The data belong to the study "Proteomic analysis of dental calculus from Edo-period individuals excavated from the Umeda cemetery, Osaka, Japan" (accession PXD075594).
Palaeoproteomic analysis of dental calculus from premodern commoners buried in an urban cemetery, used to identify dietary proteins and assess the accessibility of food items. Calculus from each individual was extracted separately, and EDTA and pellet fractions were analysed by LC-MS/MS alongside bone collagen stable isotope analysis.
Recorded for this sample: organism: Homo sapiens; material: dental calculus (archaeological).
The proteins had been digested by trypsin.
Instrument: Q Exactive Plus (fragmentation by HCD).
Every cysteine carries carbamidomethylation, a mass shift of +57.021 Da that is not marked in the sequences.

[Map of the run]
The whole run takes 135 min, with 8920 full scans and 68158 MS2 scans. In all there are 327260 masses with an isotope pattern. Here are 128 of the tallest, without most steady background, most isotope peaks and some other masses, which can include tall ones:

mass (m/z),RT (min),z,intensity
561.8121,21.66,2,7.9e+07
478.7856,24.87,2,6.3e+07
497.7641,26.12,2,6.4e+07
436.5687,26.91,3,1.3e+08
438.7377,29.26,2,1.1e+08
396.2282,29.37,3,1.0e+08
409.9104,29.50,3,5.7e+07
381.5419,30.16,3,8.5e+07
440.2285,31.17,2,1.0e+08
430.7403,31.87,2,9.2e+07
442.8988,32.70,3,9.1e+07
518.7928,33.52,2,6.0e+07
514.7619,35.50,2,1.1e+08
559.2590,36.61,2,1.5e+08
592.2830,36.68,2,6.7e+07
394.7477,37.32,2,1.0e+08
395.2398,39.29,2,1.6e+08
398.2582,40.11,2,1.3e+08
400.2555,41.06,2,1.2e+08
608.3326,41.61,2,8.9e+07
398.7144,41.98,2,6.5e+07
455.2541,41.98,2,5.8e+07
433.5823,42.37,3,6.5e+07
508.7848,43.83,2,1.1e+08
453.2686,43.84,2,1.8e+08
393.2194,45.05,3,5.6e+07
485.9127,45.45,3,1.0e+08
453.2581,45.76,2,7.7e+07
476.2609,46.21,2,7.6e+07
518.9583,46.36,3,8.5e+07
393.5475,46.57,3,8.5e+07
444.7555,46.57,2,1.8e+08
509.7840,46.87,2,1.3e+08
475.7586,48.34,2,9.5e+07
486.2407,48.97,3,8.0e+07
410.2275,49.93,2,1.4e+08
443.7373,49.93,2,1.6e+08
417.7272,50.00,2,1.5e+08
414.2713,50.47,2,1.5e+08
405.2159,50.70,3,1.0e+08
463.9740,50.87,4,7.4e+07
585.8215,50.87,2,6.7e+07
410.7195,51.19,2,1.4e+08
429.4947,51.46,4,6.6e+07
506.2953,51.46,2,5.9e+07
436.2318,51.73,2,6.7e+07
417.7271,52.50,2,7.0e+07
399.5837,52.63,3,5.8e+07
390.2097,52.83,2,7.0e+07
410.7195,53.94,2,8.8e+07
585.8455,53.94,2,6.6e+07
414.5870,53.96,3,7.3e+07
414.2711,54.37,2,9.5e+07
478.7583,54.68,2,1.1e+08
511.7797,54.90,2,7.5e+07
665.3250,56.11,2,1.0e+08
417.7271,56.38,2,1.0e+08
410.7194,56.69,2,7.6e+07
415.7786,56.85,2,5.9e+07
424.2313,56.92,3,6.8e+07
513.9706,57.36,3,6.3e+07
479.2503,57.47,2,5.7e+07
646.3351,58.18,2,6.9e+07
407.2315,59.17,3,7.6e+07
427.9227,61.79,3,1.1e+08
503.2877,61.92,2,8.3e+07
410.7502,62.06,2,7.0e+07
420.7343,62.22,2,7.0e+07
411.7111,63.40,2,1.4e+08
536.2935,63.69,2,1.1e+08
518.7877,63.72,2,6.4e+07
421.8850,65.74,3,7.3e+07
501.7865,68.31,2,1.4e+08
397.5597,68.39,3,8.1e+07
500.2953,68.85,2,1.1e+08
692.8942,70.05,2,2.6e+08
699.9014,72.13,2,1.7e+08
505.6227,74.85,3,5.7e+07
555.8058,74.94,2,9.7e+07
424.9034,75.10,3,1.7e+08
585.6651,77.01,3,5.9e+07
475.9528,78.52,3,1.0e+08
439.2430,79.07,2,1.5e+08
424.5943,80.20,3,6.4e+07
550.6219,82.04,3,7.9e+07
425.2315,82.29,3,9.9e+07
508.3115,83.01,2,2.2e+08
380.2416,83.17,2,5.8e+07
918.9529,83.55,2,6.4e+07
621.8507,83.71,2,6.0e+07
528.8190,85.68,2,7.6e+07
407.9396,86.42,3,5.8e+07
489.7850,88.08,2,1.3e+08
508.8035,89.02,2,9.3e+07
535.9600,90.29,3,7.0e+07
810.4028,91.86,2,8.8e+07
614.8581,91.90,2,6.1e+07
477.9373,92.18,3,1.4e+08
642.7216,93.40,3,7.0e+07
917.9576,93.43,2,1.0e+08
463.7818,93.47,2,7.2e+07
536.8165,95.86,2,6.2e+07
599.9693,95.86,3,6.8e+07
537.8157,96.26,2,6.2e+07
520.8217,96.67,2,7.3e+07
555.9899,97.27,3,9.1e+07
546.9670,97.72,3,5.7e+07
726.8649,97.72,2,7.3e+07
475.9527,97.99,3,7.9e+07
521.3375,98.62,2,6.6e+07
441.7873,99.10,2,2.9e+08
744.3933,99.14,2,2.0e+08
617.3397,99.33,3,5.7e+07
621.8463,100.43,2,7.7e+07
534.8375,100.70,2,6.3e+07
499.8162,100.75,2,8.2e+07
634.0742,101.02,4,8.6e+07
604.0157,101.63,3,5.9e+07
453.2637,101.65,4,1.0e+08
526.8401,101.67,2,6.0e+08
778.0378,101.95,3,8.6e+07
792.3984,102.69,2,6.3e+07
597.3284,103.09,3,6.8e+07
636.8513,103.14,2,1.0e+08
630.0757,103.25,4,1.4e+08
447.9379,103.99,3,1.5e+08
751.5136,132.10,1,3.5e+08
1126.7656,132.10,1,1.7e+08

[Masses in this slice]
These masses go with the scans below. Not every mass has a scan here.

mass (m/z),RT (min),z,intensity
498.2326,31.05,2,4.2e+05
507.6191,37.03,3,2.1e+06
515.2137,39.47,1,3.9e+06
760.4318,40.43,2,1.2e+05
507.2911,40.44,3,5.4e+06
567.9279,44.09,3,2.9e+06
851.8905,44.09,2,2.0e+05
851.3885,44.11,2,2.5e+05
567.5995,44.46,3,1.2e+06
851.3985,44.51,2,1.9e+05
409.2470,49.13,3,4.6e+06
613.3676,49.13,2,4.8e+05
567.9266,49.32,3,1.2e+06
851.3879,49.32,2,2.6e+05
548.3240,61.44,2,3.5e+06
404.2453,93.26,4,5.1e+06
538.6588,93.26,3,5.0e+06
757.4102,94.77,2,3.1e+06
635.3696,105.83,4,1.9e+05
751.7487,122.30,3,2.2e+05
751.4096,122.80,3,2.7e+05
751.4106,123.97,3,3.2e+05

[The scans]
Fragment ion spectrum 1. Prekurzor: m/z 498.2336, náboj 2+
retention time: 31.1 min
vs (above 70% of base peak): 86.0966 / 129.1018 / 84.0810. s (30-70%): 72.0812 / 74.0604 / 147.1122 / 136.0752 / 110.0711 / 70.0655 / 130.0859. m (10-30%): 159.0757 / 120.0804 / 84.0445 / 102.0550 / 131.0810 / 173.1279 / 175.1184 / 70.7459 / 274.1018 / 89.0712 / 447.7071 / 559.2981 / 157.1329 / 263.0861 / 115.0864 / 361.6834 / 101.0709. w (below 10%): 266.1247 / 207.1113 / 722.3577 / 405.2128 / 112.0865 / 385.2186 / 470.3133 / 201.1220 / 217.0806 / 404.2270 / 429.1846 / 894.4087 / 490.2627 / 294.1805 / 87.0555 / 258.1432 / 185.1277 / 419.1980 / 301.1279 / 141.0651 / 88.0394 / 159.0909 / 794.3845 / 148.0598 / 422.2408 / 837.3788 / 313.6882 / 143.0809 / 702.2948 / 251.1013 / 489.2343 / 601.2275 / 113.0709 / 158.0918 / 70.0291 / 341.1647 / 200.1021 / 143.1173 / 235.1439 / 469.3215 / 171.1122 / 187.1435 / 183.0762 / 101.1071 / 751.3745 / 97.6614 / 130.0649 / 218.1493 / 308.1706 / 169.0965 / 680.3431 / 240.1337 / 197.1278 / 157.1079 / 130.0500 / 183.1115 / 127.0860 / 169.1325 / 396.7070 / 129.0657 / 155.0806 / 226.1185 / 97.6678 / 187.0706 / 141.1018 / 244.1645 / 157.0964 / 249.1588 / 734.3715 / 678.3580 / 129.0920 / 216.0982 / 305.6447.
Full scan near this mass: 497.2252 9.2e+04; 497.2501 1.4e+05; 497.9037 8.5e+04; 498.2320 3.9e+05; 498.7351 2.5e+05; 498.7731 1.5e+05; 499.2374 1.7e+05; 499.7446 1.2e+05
Matched peaks: a1 = 74.0604; imm Q-17 = 84.0445; imm K-17 = 84.0810; imm D = 88.0394; imm Q = 101.0709; imm K = 101.1071; imm H = 110.0711; imm F = 120.0804; y1-18 = 129.1018; y1-17 = 130.0859; a2 = 131.0810; imm Y = 136.0752; b2-18 = 141.0651; y1 = 147.1122; b2 = 159.0757; b3 = 274.1018; y2 = 294.1805; y5^2 = 361.6834; y3-18 = 404.2270; y3-17 = 405.2128; y6^2 = 419.1980; y3 = 422.2408; int(YHQ) = 429.1846; y7^2 = 447.7071; y4 = 559.2981; y5 = 722.3577; y6 = 837.3788; y7 = 894.4087
Top candidate: TGDYHQFK (prob. 99%)

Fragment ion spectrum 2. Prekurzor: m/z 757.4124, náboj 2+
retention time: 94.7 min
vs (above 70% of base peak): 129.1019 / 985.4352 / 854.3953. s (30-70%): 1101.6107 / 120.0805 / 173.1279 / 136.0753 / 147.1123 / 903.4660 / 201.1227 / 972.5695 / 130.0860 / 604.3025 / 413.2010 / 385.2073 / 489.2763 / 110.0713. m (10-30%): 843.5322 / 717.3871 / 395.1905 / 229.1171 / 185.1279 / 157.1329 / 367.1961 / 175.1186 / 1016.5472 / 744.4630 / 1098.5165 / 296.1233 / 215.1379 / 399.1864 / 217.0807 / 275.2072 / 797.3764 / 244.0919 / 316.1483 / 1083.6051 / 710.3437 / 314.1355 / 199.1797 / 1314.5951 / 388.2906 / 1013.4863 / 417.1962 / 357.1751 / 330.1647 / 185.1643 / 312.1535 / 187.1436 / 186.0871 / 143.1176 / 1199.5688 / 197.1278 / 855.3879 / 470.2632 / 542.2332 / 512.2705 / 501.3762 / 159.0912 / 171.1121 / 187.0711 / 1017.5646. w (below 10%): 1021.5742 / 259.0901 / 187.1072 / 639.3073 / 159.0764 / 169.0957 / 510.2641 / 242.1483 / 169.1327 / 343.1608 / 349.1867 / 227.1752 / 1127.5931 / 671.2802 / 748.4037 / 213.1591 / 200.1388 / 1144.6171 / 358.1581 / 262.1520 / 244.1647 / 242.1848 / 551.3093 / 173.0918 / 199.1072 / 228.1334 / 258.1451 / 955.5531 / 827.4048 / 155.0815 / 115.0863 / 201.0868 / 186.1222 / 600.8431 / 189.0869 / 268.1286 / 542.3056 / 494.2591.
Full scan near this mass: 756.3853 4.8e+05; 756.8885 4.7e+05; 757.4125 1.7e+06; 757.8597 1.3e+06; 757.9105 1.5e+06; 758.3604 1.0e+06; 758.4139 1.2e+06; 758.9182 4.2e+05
Matched peaks: a2 = 157.1329; imm W = 159.0912; y1 = 175.1186; b2 = 185.1279; b3 = 242.1483; y2 = 262.1520; y4 = 489.2763; y5 = 604.3025; y6 = 717.3871; p-18^2 = 748.4037; y7 = 903.4660; y8 = 1016.5472; y9 = 1144.6171
Top candidate: ALGQQIWLDNLSR (prob. 90%)

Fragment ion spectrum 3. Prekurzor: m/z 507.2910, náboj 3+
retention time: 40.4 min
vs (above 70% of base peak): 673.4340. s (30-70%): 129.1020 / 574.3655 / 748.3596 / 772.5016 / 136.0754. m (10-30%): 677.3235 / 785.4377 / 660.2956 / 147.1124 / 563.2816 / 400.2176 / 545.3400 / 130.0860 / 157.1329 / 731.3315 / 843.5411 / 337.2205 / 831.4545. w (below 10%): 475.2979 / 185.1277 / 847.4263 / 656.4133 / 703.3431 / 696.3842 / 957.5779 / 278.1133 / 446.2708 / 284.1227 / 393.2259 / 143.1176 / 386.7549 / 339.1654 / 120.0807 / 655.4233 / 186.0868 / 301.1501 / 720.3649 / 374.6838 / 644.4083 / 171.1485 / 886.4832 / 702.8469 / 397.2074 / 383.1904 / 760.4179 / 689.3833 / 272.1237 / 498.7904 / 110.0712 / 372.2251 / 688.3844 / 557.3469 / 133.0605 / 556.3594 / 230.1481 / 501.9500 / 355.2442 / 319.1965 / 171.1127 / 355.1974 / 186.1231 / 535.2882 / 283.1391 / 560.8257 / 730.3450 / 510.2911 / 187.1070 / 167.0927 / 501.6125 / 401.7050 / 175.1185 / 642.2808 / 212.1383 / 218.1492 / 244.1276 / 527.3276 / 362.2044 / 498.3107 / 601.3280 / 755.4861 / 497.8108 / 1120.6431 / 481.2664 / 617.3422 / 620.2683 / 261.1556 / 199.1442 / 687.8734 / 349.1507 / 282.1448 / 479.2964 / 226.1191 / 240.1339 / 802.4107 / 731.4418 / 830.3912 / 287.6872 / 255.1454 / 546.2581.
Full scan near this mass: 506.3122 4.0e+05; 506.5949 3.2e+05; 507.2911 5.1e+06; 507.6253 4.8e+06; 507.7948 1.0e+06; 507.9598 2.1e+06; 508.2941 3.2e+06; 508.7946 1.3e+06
Matched peaks: y1-18 = 129.1020; y1-17 = 130.0860; imm Y = 136.0754; int(AV-28) = 143.1176; y1 = 147.1124; int(AV) = 171.1127; int(VV-28) = 171.1485; int(NA) = 186.0868; b2 = 186.1231; int(VV) = 199.1442; y2 = 218.1492; int(GDV) = 272.1237; int(YN) = 278.1133; b5^2 = 282.1448; b3-18 = 283.1391; b3-17 = 284.1227; y5^2 = 287.6872; b3 = 301.1501; y3 = 319.1965; y6^2 = 337.2205; b6^2 = 339.1654; int(YNA) = 349.1507; int(VVR) = 355.2442; a4 = 372.2251; b7^2 = 374.6838; b4-17 = 383.1904; y7^2 = 386.7549; b4 = 400.2176; y4 = 475.2979; y9^2 = 479.2964; p-17^3 = 501.6125; p-17^3 13C = 501.9500; a5 = 535.2882; b5-17 = 546.2581; y5-18 = 556.3594; y10^2 = 560.8257; b5 = 563.2816; y5 = 574.3655; y6-18 = 655.4233; y6-17 = 656.4133; b6-17 = 660.2956; y6 = 673.4340; b6 = 677.3235; y13-17^2 = 687.8734; y13^2 = 696.3842; a7 = 720.3649; b7-18 = 730.3450; b7-17 = 731.3315; b7 = 748.3596; y7 = 772.5016; y8 = 843.5411; b8 = 847.4263; y9 = 957.5779; y10 = 1120.6431
Top candidate: KGDVYNAVVVRTAK (prob. 99%)

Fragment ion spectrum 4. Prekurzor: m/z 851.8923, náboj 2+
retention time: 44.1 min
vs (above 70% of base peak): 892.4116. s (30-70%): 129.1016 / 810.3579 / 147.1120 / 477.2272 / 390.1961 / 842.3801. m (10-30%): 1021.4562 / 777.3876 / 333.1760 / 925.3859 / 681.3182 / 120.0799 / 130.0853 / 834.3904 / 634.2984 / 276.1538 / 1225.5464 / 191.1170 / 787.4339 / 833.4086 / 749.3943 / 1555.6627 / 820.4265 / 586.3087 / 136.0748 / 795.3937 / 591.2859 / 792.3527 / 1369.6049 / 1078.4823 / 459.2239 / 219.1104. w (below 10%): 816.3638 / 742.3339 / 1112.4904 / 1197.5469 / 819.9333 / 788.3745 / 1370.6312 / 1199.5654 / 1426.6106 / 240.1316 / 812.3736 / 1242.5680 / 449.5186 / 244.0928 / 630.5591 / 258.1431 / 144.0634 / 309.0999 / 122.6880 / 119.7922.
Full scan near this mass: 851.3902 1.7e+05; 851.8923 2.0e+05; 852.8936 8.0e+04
Matched peaks: imm F = 120.0799; y1-18 = 129.1016; y1-17 = 130.0853; y1 = 147.1120; a2 = 191.1170; b2 = 219.1104; int(GGE) = 244.0928; y2-18 = 258.1431; y2 = 276.1538; y3 = 333.1760; y4 = 390.1961; y5-18 = 459.2239; y5 = 477.2272; b5 = 591.2859; y12^2 = 634.2984; y7 = 681.3182; y14^2 = 742.3339; a7 = 749.3943; b7 = 777.3876; y8-18 = 792.3527; y8 = 810.3579; p-18^2 = 842.3801; b8 = 892.4116; y9 = 925.3859; b9 = 1021.4562; b10 = 1078.4823; a11 = 1197.5469; b11 = 1225.5464; b13 = 1369.6049; b14 = 1426.6106; b15 = 1555.6627
Top candidate: AFSERSVN[+0.9840]EGFSGGEK isolated at M+1 (prob. 90%)

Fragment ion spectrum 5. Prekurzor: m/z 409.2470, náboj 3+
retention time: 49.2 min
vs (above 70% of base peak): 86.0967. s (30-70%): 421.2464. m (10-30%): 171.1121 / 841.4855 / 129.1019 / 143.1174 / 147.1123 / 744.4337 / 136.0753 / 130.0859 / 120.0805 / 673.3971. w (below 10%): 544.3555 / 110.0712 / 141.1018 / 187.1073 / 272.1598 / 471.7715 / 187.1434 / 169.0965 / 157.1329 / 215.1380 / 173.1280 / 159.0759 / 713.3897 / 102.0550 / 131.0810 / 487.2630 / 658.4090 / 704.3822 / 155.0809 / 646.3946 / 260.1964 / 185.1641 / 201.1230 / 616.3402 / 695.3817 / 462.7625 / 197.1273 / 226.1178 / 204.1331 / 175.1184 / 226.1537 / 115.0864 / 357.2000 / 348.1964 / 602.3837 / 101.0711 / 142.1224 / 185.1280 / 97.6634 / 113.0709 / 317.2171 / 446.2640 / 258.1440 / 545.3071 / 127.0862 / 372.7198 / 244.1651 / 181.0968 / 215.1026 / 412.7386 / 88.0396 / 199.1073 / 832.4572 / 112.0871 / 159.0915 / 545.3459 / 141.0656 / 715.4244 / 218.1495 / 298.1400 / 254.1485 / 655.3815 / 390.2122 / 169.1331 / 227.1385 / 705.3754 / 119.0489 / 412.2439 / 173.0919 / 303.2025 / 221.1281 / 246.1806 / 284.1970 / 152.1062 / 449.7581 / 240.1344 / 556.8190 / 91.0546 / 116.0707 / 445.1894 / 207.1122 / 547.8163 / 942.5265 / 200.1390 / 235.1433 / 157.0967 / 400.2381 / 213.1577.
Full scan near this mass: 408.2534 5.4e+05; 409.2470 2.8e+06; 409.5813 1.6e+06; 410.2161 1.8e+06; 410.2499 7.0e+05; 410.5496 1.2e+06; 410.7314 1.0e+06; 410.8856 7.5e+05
Matched peaks: imm L/I = 86.0967; imm E = 102.0550; imm R-17 = 112.0871; y1-18 = 129.1019; y1-17 = 130.0859; int(PA-28) = 141.1018; a2 = 143.1174; y1 = 147.1123; int(PA) = 169.0965; b2 = 171.1121; int(TP-18) = 181.0968; int(LT-28) = 187.1434; int(LT-18) = 197.1273; int(TP) = 199.1073; y2-18 = 200.1390; y2-17 = 201.1230; int(LT) = 215.1380; y2 = 218.1495; int(GLT-18) = 254.1485; int(GLT) = 272.1598; b3 = 284.1970; int(PAE) = 298.1400; y3 = 317.2171; y7^2 = 372.7198; y8-18^2 = 412.2439; y8^2 = 421.2464; y9-18^2 = 462.7625; y9^2 = 471.7715; y5 = 544.3555; y11-18^2 = 547.8163; y11^2 = 556.8190; y6-18 = 655.3815; y6 = 673.3971; y7 = 744.4337; y8 = 841.4855; y9 = 942.5265
Top candidate: LGLTPAEARVAK (prob. 99%)

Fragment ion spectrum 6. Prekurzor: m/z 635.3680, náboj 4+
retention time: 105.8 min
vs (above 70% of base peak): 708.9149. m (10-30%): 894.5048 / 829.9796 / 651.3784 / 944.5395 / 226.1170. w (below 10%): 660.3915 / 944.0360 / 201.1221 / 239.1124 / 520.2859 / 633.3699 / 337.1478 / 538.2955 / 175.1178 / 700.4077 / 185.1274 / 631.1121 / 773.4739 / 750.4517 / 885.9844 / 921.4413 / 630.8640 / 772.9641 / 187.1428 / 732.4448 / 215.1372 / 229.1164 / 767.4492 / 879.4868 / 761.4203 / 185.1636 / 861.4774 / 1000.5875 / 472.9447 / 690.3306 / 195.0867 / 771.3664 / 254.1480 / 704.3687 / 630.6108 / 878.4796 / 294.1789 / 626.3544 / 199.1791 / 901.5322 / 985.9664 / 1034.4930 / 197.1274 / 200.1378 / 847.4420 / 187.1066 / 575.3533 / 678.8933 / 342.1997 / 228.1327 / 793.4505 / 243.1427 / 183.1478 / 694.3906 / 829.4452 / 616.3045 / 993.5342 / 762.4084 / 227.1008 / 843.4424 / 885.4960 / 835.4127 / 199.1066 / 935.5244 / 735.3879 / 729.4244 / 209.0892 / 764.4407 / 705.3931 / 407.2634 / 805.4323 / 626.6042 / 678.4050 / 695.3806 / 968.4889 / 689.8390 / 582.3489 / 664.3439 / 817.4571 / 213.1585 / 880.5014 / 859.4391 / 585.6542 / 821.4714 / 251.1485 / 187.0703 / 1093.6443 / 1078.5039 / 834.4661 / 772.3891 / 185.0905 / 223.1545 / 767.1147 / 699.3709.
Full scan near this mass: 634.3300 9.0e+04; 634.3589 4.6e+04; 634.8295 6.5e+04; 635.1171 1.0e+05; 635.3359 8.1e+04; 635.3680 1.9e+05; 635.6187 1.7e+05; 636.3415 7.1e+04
Matched peaks: y1 = 175.1178; int(AL) = 185.1274; int(VL-28) = 185.1636; int(SV) = 187.1066; int(TL-28) = 187.1428; int(TL-18) = 197.1274; int(LS) = 201.1221; int(VL) = 213.1585; int(TL) = 215.1372; int(VE) = 229.1164; b2 = 239.1124; int(NK) = 243.1427; int(PGV) = 254.1480; int(LVE) = 342.1997; y13^3 = 472.9447; b5-18 = 520.2859; b5 = 538.2955; y10^2 = 582.3489; p-18^4 = 630.6108; p-17^4 = 630.8640; p-17^4 13C = 631.1121; b6-18 = 633.3699; b6 = 651.3784; y12^2 = 660.3915; b13-18^2 = 678.8933; y6 = 694.3906; y19^3 = 700.4077; y13^2 = 708.9149; y20^3 = 729.4244; b7-18 = 732.4448; b7 = 750.4517; y14-17^2 = 764.4407; y21^3 = 767.1147; y21^3 13C = 767.4492; y14^2 = 772.9641; y7 = 793.4505; y15-17^2 = 821.4714; y15^2 = 829.9796; b8-18 = 861.4774; b8 = 879.4868; y16-18^2 = 885.4960; y16-17^2 = 885.9844; y16^2 = 894.5048; y17-17^2 = 935.5244; y17^2 = 944.0360; y17^2 13C = 944.5395; b9 = 993.5342; y18^2 = 1000.5875; y20^2 = 1093.6443
Top candidate: HTLSVLVENKPGVLTRVSALFTR isolated at M+1 (prob. 99%)

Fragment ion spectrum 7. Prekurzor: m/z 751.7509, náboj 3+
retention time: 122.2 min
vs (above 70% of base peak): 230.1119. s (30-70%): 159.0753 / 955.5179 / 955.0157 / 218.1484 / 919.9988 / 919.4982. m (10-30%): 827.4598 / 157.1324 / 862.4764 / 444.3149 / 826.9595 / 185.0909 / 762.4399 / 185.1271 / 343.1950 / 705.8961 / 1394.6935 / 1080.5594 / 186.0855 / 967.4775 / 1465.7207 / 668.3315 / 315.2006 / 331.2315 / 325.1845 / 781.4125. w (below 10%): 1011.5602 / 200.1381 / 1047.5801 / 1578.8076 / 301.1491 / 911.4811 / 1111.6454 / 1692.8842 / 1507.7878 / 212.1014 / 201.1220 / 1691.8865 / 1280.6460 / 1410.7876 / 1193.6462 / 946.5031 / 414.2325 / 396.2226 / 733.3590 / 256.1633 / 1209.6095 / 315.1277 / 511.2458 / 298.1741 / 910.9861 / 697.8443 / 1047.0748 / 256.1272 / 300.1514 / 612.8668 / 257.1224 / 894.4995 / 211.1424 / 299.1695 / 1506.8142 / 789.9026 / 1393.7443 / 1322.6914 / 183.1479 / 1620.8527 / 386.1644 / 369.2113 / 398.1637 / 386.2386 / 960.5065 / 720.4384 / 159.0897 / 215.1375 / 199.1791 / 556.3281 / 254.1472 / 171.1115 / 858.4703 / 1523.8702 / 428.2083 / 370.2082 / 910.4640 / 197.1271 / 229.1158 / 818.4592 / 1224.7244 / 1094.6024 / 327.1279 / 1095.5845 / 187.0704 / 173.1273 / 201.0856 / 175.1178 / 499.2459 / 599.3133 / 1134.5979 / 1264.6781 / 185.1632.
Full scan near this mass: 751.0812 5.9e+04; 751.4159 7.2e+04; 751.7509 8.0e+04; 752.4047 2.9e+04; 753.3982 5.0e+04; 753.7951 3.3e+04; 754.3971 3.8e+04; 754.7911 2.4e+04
Matched peaks: int(AL-28) = 157.1324; b2 = 159.0753; int(LG) = 171.1115; int(LP-28) = 183.1479; int(AL) = 185.1271; int(AN) = 186.0855; int(GE) = 187.0704; y2-18 = 200.1381; int(AE) = 201.0856; y2-17 = 201.1220; int(LP) = 211.1424; b3-18 = 212.1014; y2 = 218.1484; int(DI) = 229.1158; b3 = 230.1119; int(AAL) = 256.1633; int(ANA) = 257.1224; int(LAN) = 299.1695; int(ELG) = 300.1514; int(NAE) = 315.1277; a4 = 315.2006; b4-18 = 325.1845; y3 = 331.2315; b4 = 343.1950; int(ALAN) = 370.2082; int(ANAE) = 386.1644; a5 = 386.2386; b5-18 = 396.2226; b5 = 414.2325; int(NAEL) = 428.2083; y4 = 444.3149; b6-17 = 511.2458; y10^2 = 556.3281; b7 = 599.3133; y11^2 = 612.8668; int(PRDIAD) = 668.3315; y13^2 = 705.8961; y14^2 = 762.4399; y15^2 = 826.9595; y15^2 13C = 827.4598; y16^2 = 862.4764; y17-17^2 = 910.9861; y17-17^2 13C = 911.4811; y17^2 = 919.4982; y17^2 13C = 919.9988; y18-17^2 = 946.5031; y18^2 = 955.0157; y18^2 13C = 955.5179; y19^2 = 1011.5602; y20^2 = 1047.0748; y20^2 13C = 1047.5801; y10 = 1111.6454; y11 = 1224.7244; b14 = 1393.7443; y13 = 1410.7876; y14 = 1523.8702; b17 = 1692.8842
Top candidate: SAALANAELGELPRDIADLIAK isolated at M+2 (prob. 99%)

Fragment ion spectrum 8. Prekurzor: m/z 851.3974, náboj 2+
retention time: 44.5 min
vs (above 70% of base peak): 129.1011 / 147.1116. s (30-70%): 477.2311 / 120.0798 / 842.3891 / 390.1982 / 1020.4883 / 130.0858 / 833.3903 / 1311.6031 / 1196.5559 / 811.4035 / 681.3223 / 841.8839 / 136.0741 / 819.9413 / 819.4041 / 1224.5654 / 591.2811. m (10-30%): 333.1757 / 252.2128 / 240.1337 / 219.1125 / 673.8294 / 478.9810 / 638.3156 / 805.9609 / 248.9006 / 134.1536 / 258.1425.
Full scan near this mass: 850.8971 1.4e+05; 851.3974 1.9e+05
Matched peaks: imm F = 120.0798; y1-18 = 129.1011; y1-17 = 130.0858; y1 = 147.1116; b2 = 219.1125; y2-18 = 258.1425; y3 = 333.1757; y4 = 390.1982; y5 = 477.2311; b5 = 591.2811; y7 = 681.3223; p-18^2 = 841.8839; p-17^2 = 842.3891; b9 = 1020.4883; b11 = 1224.5654; b12 = 1311.6031
Top candidate: AFSERSVNEGFSGGEK isolated at M+1 (prob. 90%)

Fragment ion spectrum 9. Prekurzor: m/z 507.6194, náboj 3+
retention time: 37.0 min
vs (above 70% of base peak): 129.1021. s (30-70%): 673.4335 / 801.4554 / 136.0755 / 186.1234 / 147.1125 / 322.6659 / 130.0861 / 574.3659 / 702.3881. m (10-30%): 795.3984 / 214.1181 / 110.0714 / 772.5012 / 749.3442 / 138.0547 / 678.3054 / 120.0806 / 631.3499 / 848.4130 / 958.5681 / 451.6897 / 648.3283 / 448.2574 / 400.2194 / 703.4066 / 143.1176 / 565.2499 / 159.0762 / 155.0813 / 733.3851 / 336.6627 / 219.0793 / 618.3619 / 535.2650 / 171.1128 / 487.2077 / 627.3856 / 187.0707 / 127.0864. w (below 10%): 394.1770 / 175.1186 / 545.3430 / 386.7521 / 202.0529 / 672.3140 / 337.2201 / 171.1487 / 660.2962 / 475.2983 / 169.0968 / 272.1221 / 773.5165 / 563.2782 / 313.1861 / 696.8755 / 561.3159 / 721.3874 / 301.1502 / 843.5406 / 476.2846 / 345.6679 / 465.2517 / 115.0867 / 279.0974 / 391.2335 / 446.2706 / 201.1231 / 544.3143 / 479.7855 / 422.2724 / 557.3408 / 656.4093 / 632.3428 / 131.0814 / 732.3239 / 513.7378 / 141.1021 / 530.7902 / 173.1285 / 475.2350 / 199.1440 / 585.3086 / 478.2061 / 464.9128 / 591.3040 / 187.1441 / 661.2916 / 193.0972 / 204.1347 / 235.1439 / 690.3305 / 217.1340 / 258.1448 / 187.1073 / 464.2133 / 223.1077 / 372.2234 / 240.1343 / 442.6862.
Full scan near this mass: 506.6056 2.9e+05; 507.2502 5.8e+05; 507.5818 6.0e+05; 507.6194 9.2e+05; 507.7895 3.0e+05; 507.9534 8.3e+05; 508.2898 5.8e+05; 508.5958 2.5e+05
Compared with scan 3, the neutral mass is about 0.99 Da heavier. Shared peaks include that scan's y1, y4, y5, y6, y6^2, y7, y7^2 and y8. Shifted by that mass, divided by the ion's charge: that scan's b6 to 678.3054, b7 to 749.3442, b8 to 848.4130, y9 to 958.5681, y9^2 to 479.7855.
Matched peaks: y1-18 = 129.1021; y1-17 = 130.0861; imm Y = 136.0755; y1 = 147.1125; b2-17 = 169.0968; b2 = 186.1234; y2-17 = 201.1231; int(GDV) = 272.1221; b3 = 301.1502; y6^2 = 337.2201; a4 = 372.2234; y7^2 = 386.7521; b4 = 400.2194; y8^2 = 422.2724; y4 = 475.2983; y9^2 = 479.7855; y5-17 = 557.3408; y10^2 = 561.3159; b5 = 563.2782; y5 = 574.3659; y6-17 = 656.4093; b6-18 = 660.2962; y6 = 673.4335; b6 = 678.3054; y13^2 = 696.8755; b7-17 = 732.3239; b7 = 749.3442; y7 = 772.5012; y8 = 843.5406; b8 = 848.4130; y9 = 958.5681
Top candidate: KGDVYN[+0.9840]AVVVRTAK (prob. 99%)

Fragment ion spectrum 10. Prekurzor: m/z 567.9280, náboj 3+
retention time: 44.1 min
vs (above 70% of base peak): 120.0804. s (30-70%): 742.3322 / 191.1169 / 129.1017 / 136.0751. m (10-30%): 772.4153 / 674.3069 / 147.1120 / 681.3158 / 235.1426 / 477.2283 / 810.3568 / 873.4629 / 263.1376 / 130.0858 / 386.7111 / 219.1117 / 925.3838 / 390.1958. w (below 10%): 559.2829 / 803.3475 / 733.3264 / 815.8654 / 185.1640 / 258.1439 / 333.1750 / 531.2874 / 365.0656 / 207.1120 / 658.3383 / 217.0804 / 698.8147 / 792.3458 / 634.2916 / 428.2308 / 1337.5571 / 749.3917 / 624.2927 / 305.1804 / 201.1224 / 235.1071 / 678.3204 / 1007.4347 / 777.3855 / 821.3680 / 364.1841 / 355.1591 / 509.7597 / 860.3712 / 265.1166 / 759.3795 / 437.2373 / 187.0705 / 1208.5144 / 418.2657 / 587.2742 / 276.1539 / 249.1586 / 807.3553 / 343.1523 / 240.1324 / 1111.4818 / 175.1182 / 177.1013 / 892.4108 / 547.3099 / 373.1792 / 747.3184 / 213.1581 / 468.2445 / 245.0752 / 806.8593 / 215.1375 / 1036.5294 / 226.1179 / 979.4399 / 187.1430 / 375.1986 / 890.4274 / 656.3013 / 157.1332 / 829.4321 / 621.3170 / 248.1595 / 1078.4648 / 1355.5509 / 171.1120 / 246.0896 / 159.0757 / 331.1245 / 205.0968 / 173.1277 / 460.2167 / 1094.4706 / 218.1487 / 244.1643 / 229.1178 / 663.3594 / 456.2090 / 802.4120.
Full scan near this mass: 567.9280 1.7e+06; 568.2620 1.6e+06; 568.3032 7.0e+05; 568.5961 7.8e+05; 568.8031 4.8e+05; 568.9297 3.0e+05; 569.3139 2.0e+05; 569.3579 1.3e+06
Matched peaks: imm F = 120.0804; y1-18 = 129.1017; y1-17 = 130.0858; y1 = 147.1120; int(EG-28) = 159.0757; int(GF-28) = 177.1013; int(EG) = 187.0705; a2 = 191.1169; int(GF) = 205.0968; int(FS-28) = 207.1120; int(SE) = 217.0804; b2 = 219.1117; int(FS) = 235.1071; int(N[+0.9840]E) = 245.0752; y2-18 = 258.1439; y2 = 276.1539; int(SGGE) = 331.1245; y3 = 333.1750; int(SER) = 373.1792; y4 = 390.1958; y5 = 477.2283; y6 = 624.2927; y12^2 = 634.2916; b6 = 678.3204; y7 = 681.3158; y13^2 = 698.8147; y14-18^2 = 733.3264; y14^2 = 742.3322; a7 = 749.3917; b7-18 = 759.3795; b7 = 777.3855; y8-18 = 792.3458; y15-18^2 = 806.8593; y15-17^2 = 807.3553; y8 = 810.3568; y15^2 = 815.8654; b8 = 892.4108; y9 = 925.3838; b10 = 1078.4648; y11 = 1111.4818; b11-17 = 1208.5144
Top candidate: AFSERSVN[+0.9840]EGFSGGEK (prob. 99%)

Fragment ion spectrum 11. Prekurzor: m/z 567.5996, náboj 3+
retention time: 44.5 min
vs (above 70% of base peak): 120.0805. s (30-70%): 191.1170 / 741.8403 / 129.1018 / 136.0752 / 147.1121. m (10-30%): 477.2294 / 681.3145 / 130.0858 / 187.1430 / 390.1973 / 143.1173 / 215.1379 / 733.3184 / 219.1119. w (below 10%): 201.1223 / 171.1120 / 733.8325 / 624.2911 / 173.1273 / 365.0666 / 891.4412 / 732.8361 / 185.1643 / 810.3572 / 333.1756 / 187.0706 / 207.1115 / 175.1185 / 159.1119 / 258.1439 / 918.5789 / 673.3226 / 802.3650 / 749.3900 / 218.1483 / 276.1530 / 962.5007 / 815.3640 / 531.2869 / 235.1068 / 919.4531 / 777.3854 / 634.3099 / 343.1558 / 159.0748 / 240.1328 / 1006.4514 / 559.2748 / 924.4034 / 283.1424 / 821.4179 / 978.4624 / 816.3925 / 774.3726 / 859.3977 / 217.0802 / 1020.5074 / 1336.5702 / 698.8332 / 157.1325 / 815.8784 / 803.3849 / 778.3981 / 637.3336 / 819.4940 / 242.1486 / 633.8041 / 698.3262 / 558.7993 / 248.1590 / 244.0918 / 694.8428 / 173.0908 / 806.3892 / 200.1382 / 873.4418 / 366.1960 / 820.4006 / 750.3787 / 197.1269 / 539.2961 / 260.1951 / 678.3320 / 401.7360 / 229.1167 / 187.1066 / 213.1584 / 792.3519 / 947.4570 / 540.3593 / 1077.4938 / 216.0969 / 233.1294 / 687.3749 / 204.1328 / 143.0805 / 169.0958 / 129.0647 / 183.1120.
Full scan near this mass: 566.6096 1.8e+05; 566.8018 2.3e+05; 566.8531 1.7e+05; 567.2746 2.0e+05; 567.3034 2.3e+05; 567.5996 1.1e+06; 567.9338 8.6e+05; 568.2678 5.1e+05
Against scan 10, this peptide measures about 0.99 Da lighter. Recurring here: scan 10's y1, y2, y3, y4, y5, y6, y7 and y8. Shifted by that mass, divided by the ion's charge: scan 10's b10 to 1077.4938, y9 to 924.4034, y12^2 to 633.8041, y13^2 to 698.3262, y14^2 to 741.8403.
Matched peaks: imm F = 120.0805; y1-18 = 129.1018; y1-17 = 130.0858; y1 = 147.1121; int(EG-28) = 159.0748; int(SV-28) = 159.1119; int(SV-18) = 169.0958; int(EG) = 187.0706; int(SV) = 187.1066; a2 = 191.1170; int(FS-28) = 207.1115; int(NE-28) = 216.0969; int(SE) = 217.0802; b2 = 219.1119; int(FS) = 235.1068; int(NE) = 244.0918; y2-18 = 258.1439; y2 = 276.1530; y3 = 333.1756; y4 = 390.1973; y5 = 477.2294; y6 = 624.2911; y12^2 = 633.8041; y12^2 13C = 634.3099; y7 = 681.3145; y13^2 = 698.3262; y13^2 13C = 698.8332; y14-18^2 = 732.8361; y14-17^2 = 733.3184; y14^2 = 741.8403; a7 = 749.3900; b7 = 777.3854; y8-18 = 792.3519; y8 = 810.3572; y15^2 = 815.3640; y9 = 924.4034; y10-17 = 1006.4514; b10 = 1077.4938
Top candidate: AFSERSVNEGFSGGEK (prob. 99%)

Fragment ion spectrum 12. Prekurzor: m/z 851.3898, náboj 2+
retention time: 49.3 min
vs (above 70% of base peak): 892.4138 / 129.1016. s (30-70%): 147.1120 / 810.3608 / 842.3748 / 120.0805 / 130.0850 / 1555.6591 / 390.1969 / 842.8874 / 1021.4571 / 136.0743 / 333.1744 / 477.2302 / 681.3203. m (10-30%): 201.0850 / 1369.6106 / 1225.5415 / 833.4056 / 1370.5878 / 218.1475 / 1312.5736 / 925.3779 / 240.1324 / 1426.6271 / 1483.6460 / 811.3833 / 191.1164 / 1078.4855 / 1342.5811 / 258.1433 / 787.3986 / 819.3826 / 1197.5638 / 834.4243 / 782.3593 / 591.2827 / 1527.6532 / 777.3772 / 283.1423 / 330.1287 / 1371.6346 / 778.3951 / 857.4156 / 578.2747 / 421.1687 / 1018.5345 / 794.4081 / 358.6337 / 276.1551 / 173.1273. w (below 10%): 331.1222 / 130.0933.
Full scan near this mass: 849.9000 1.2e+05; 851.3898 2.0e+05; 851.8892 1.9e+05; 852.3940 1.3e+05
The same neutral mass as scan 10, at another charge, but 5 min later. The peaks in common include scan 10's y1, y2, y3, y4, y5, y7, y8 and y9.
Matched peaks: imm F = 120.0805; y1-18 = 129.1016; y1-17 = 130.0850; y1 = 147.1120; a2 = 191.1164; y2-18 = 258.1433; y2 = 276.1551; int(SGGE) = 331.1222; y3 = 333.1744; y4 = 390.1969; int(EGFS) = 421.1687; y5 = 477.2302; b5 = 591.2827; y7 = 681.3203; b7 = 777.3772; y8 = 810.3608; p-18^2 = 842.3748; p-17^2 = 842.8874; b8 = 892.4138; y9 = 925.3779; b9 = 1021.4571; b10 = 1078.4855; b11 = 1225.5415; b12 = 1312.5736; b13 = 1369.6106; b14 = 1426.6271; y14 = 1483.6460; b15 = 1555.6591
Top candidate: AFSERSVN[+0.9840]EGFSGGEK (prob. 99%)

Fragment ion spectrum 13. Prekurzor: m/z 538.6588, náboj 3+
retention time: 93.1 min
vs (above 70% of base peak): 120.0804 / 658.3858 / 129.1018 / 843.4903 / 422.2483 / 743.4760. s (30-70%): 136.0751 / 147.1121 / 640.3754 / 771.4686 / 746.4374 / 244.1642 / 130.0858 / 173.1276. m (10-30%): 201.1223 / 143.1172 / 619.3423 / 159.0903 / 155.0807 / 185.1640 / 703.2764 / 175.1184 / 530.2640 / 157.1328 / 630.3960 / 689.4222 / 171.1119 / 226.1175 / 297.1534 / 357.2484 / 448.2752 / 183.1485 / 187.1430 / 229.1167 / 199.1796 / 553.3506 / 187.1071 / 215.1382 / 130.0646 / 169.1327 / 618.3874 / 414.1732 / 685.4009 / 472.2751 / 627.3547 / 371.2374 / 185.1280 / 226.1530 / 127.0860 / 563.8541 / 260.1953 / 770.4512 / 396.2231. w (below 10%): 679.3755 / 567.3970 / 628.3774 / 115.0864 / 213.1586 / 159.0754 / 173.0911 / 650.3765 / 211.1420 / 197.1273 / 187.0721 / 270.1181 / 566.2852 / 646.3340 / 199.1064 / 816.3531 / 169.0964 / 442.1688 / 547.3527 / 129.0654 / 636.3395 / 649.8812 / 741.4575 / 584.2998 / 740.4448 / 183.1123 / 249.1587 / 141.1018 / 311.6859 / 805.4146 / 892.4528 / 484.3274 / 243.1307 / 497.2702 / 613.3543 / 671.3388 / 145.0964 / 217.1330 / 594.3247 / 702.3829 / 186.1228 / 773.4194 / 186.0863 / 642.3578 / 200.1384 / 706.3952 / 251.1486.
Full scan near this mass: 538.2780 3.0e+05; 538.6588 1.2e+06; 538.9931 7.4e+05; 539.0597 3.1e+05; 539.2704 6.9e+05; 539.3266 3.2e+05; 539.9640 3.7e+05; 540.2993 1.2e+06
Matched peaks: y1-18 = 129.1018; y1-17 = 130.0858; y1 = 147.1121; b3^2 = 186.1228; int(PGA) = 226.1175; y2 = 260.1953; int(PGAA) = 297.1534; b3 = 371.2374; int(PGAAV) = 396.2231; y9^2 = 422.2483; y4 = 448.2752; b4 = 484.3274; int(PGAAVT) = 497.2702; y13-18^2 = 613.3543; b6-18 = 640.3754; b6 = 658.3858; y7 = 689.4222; a7 = 743.4760; y8 = 746.4374; b7 = 771.4686; y9 = 843.4903
Top candidate: RTLLSSIPGAAVTSIK (prob. 99%)

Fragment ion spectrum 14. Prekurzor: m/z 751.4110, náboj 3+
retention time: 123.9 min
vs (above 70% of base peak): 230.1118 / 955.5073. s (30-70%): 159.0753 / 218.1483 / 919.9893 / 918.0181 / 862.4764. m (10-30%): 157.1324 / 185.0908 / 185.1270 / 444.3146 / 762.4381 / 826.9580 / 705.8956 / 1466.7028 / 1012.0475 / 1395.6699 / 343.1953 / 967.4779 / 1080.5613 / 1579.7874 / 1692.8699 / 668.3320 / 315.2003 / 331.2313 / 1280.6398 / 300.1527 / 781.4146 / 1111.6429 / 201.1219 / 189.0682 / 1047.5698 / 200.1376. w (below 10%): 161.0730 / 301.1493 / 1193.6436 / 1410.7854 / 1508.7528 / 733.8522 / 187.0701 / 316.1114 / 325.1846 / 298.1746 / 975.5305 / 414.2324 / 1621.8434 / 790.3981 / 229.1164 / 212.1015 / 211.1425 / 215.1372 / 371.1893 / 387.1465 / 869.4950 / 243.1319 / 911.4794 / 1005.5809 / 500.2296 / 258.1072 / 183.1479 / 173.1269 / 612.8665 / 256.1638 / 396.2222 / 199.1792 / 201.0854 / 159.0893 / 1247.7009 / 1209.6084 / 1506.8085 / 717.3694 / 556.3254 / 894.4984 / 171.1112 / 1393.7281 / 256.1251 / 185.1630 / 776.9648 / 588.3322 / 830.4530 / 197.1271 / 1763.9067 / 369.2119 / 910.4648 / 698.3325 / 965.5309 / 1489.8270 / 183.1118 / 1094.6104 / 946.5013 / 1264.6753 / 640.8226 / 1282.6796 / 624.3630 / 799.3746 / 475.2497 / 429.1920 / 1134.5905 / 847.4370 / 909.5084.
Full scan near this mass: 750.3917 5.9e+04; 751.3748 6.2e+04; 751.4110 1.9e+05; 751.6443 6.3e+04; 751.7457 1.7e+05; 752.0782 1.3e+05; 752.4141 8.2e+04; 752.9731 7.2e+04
Matched peaks: int(AL-28) = 157.1324; b2 = 159.0753; int(LG) = 171.1112; int(LP-28) = 183.1479; int(AL) = 185.1270; int(AN[+0.9840]) = 187.0701; y2-18 = 200.1376; int(AE) = 201.0854; y2-17 = 201.1219; int(LP) = 211.1425; b3-18 = 212.1015; int(EL-28) = 215.1372; y2 = 218.1483; int(DI) = 229.1164; b3 = 230.1118; int(EL) = 243.1319; int(AAL) = 256.1638; int(AN[+0.9840]A) = 258.1072; int(LAN[+0.9840]) = 300.1527; a4 = 315.2003; int(N[+0.9840]AE) = 316.1114; b4-18 = 325.1846; y3 = 331.2313; b4 = 343.1953; int(ALAN[+0.9840]) = 371.1893; int(AN[+0.9840]AE) = 387.1465; b5-18 = 396.2222; b5 = 414.2324; int(N[+0.9840]AEL) = 429.1920; y4 = 444.3146; y10^2 = 556.3254; y11^2 = 612.8665; int(PRDIAD) = 668.3320; y13^2 = 705.8956; y14^2 = 762.4381; y15^2 = 826.9580; b17^2 = 847.4370; y16^2 = 862.4764; y17-17^2 = 911.4794; y17^2 = 919.9893; y18-18^2 = 946.5013; y18^2 = 955.5073; y19^2 = 1012.0475; y20^2 = 1047.5698; y10-17 = 1094.6104; y10 = 1111.6429; y13 = 1410.7854
Top candidate: SAALAN[+0.9840]AELGELPRDIADLIAK (prob. 99%)

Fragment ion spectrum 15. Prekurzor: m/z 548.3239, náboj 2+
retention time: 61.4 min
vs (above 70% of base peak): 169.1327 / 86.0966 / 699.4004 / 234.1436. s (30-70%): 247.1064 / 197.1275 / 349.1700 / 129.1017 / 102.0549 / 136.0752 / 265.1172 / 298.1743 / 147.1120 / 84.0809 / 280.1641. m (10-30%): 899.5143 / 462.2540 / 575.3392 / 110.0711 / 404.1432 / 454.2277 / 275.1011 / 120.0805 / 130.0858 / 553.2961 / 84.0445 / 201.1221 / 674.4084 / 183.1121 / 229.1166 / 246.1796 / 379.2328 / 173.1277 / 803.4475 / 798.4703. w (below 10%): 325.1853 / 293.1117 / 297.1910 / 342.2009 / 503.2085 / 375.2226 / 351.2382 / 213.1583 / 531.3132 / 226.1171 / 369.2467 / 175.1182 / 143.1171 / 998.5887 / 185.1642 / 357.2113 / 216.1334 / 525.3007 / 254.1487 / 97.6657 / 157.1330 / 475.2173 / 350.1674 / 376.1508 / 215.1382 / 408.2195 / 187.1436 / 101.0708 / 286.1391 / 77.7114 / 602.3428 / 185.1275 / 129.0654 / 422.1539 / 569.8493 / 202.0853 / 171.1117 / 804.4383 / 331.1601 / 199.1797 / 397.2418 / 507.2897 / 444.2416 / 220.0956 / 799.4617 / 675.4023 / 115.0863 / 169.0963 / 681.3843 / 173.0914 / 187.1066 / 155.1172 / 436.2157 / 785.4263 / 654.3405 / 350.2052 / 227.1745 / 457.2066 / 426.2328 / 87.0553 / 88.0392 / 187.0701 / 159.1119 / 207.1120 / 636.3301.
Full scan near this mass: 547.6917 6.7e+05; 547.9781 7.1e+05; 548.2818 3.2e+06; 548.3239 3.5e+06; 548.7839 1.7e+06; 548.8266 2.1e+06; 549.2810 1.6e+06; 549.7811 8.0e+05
Matched peaks: imm E-18 = 84.0445; imm K-17 = 84.0809; imm E = 102.0549; y1-18 = 129.1017; y1-17 = 130.0858; y1 = 147.1120; a2 = 169.1327; b2 = 197.1275; int(PAG) = 226.1171; y2 = 246.1796; b3-18 = 280.1641; int(GVE) = 286.1391; b3 = 298.1743; int(VPAG) = 325.1853; y7^2 = 350.2052; y3-18 = 357.2113; a4 = 369.2467; y3 = 375.2226; b4-18 = 379.2328; b4 = 397.2418; int(PAGVE) = 454.2277; y5 = 531.3132; int(PAGVEV) = 553.2961; y6 = 602.3428; y7-18 = 681.3843; y7 = 699.4004; y8 = 798.4703; y9 = 899.5143; y10 = 998.5887
Top candidate: PVTVPAGVEVK (prob. 99%)

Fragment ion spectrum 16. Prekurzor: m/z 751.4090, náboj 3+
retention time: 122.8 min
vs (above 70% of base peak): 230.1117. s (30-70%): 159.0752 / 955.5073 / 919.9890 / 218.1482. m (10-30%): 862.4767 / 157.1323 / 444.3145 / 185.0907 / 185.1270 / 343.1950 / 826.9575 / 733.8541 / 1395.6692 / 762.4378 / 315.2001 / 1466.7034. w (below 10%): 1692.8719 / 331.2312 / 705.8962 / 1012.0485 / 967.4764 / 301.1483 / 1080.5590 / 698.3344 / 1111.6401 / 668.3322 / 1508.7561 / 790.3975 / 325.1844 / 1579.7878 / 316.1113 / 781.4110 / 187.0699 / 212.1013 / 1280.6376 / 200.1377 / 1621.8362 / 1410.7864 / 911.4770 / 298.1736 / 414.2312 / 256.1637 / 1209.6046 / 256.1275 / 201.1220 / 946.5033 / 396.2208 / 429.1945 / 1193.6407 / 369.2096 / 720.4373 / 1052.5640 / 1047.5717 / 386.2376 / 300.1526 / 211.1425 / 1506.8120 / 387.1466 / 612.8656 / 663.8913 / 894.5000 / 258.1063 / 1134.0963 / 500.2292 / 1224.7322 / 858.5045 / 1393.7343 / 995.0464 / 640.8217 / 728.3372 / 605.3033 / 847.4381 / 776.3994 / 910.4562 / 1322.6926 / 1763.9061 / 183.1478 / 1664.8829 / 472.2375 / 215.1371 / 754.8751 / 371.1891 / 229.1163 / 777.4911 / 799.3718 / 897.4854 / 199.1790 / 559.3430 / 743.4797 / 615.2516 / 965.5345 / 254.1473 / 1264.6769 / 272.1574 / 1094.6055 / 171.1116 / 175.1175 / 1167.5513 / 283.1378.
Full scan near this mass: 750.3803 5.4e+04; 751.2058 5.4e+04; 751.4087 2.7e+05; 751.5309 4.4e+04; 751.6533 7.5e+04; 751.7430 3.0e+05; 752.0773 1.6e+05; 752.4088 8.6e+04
Same precursor as scan 14. Recurring here: that scan's y13^2, y14^2, y15^2, y16^2, y17^2, y18^2, y19^2 and y20^2.
Matched peaks: int(AL-28) = 157.1323; b2 = 159.0752; int(LG) = 171.1116; int(LP-28) = 183.1478; int(AL) = 185.1270; int(AN[+0.9840]) = 187.0699; y2-18 = 200.1377; y2-17 = 201.1220; int(LP) = 211.1425; b3-18 = 212.1013; y2 = 218.1482; int(DI) = 229.1163; b3 = 230.1117; int(AAL) = 256.1637; int(AN[+0.9840]A) = 258.1063; int(LAN[+0.9840]) = 300.1526; a4 = 315.2001; int(N[+0.9840]AE) = 316.1113; b4-18 = 325.1844; y3 = 331.2312; b4 = 343.1950; int(ALAN[+0.9840]) = 371.1891; a5 = 386.2376; int(AN[+0.9840]AE) = 387.1466; b5-18 = 396.2208; b5 = 414.2312; int(N[+0.9840]AEL) = 429.1945; y4 = 444.3145; y5 = 559.3430; y11^2 = 612.8656; int(PRDIAD) = 668.3322; y13^2 = 705.8962; y14^2 = 762.4378; y15^2 = 826.9575; b17^2 = 847.4381; y16^2 = 862.4767; y17-17^2 = 911.4770; y17^2 = 919.9890; y18-18^2 = 946.5033; y18^2 = 955.5073; y19^2 = 1012.0485; y20^2 = 1047.5717; y10-17 = 1094.6055; y10 = 1111.6401; y11 = 1224.7322; y13 = 1410.7864
Top candidate: SAALAN[+0.9840]AELGELPRDIADLIAK (prob. 99%)

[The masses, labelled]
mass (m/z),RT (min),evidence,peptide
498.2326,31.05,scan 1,TGDYHQFK
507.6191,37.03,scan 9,KGDVYN[+0.9840]AVVVRTAK
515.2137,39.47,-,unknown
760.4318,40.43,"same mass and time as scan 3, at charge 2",KGDVYNAVVVRTAK
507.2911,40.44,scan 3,KGDVYNAVVVRTAK
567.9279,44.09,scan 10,AFSERSVN[+0.9840]EGFSGGEK
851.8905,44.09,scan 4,AFSERSVN[+0.9840]EGFSGGEK isolated at M+1
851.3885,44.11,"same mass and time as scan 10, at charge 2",AFSERSVN[+0.9840]EGFSGGEK
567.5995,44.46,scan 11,AFSERSVNEGFSGGEK
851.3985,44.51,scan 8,AFSERSVNEGFSGGEK isolated at M+1
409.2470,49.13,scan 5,LGLTPAEARVAK
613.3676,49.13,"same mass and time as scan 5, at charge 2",LGLTPAEARVAK
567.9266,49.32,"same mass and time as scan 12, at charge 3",AFSERSVN[+0.9840]EGFSGGEK
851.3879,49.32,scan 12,AFSERSVN[+0.9840]EGFSGGEK
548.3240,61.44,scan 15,PVTVPAGVEVK
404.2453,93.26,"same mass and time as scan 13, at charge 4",RTLLSSIPGAAVTSIK
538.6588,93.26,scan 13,RTLLSSIPGAAVTSIK
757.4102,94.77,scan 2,ALGQQIWLDNLSR
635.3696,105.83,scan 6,HTLSVLVENKPGVLTRVSALFTR isolated at M+1
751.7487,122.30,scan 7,SAALANAELGELPRDIADLIAK isolated at M+2
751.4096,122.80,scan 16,SAALAN[+0.9840]AELGELPRDIADLIAK
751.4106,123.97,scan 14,SAALAN[+0.9840]AELGELPRDIADLIAK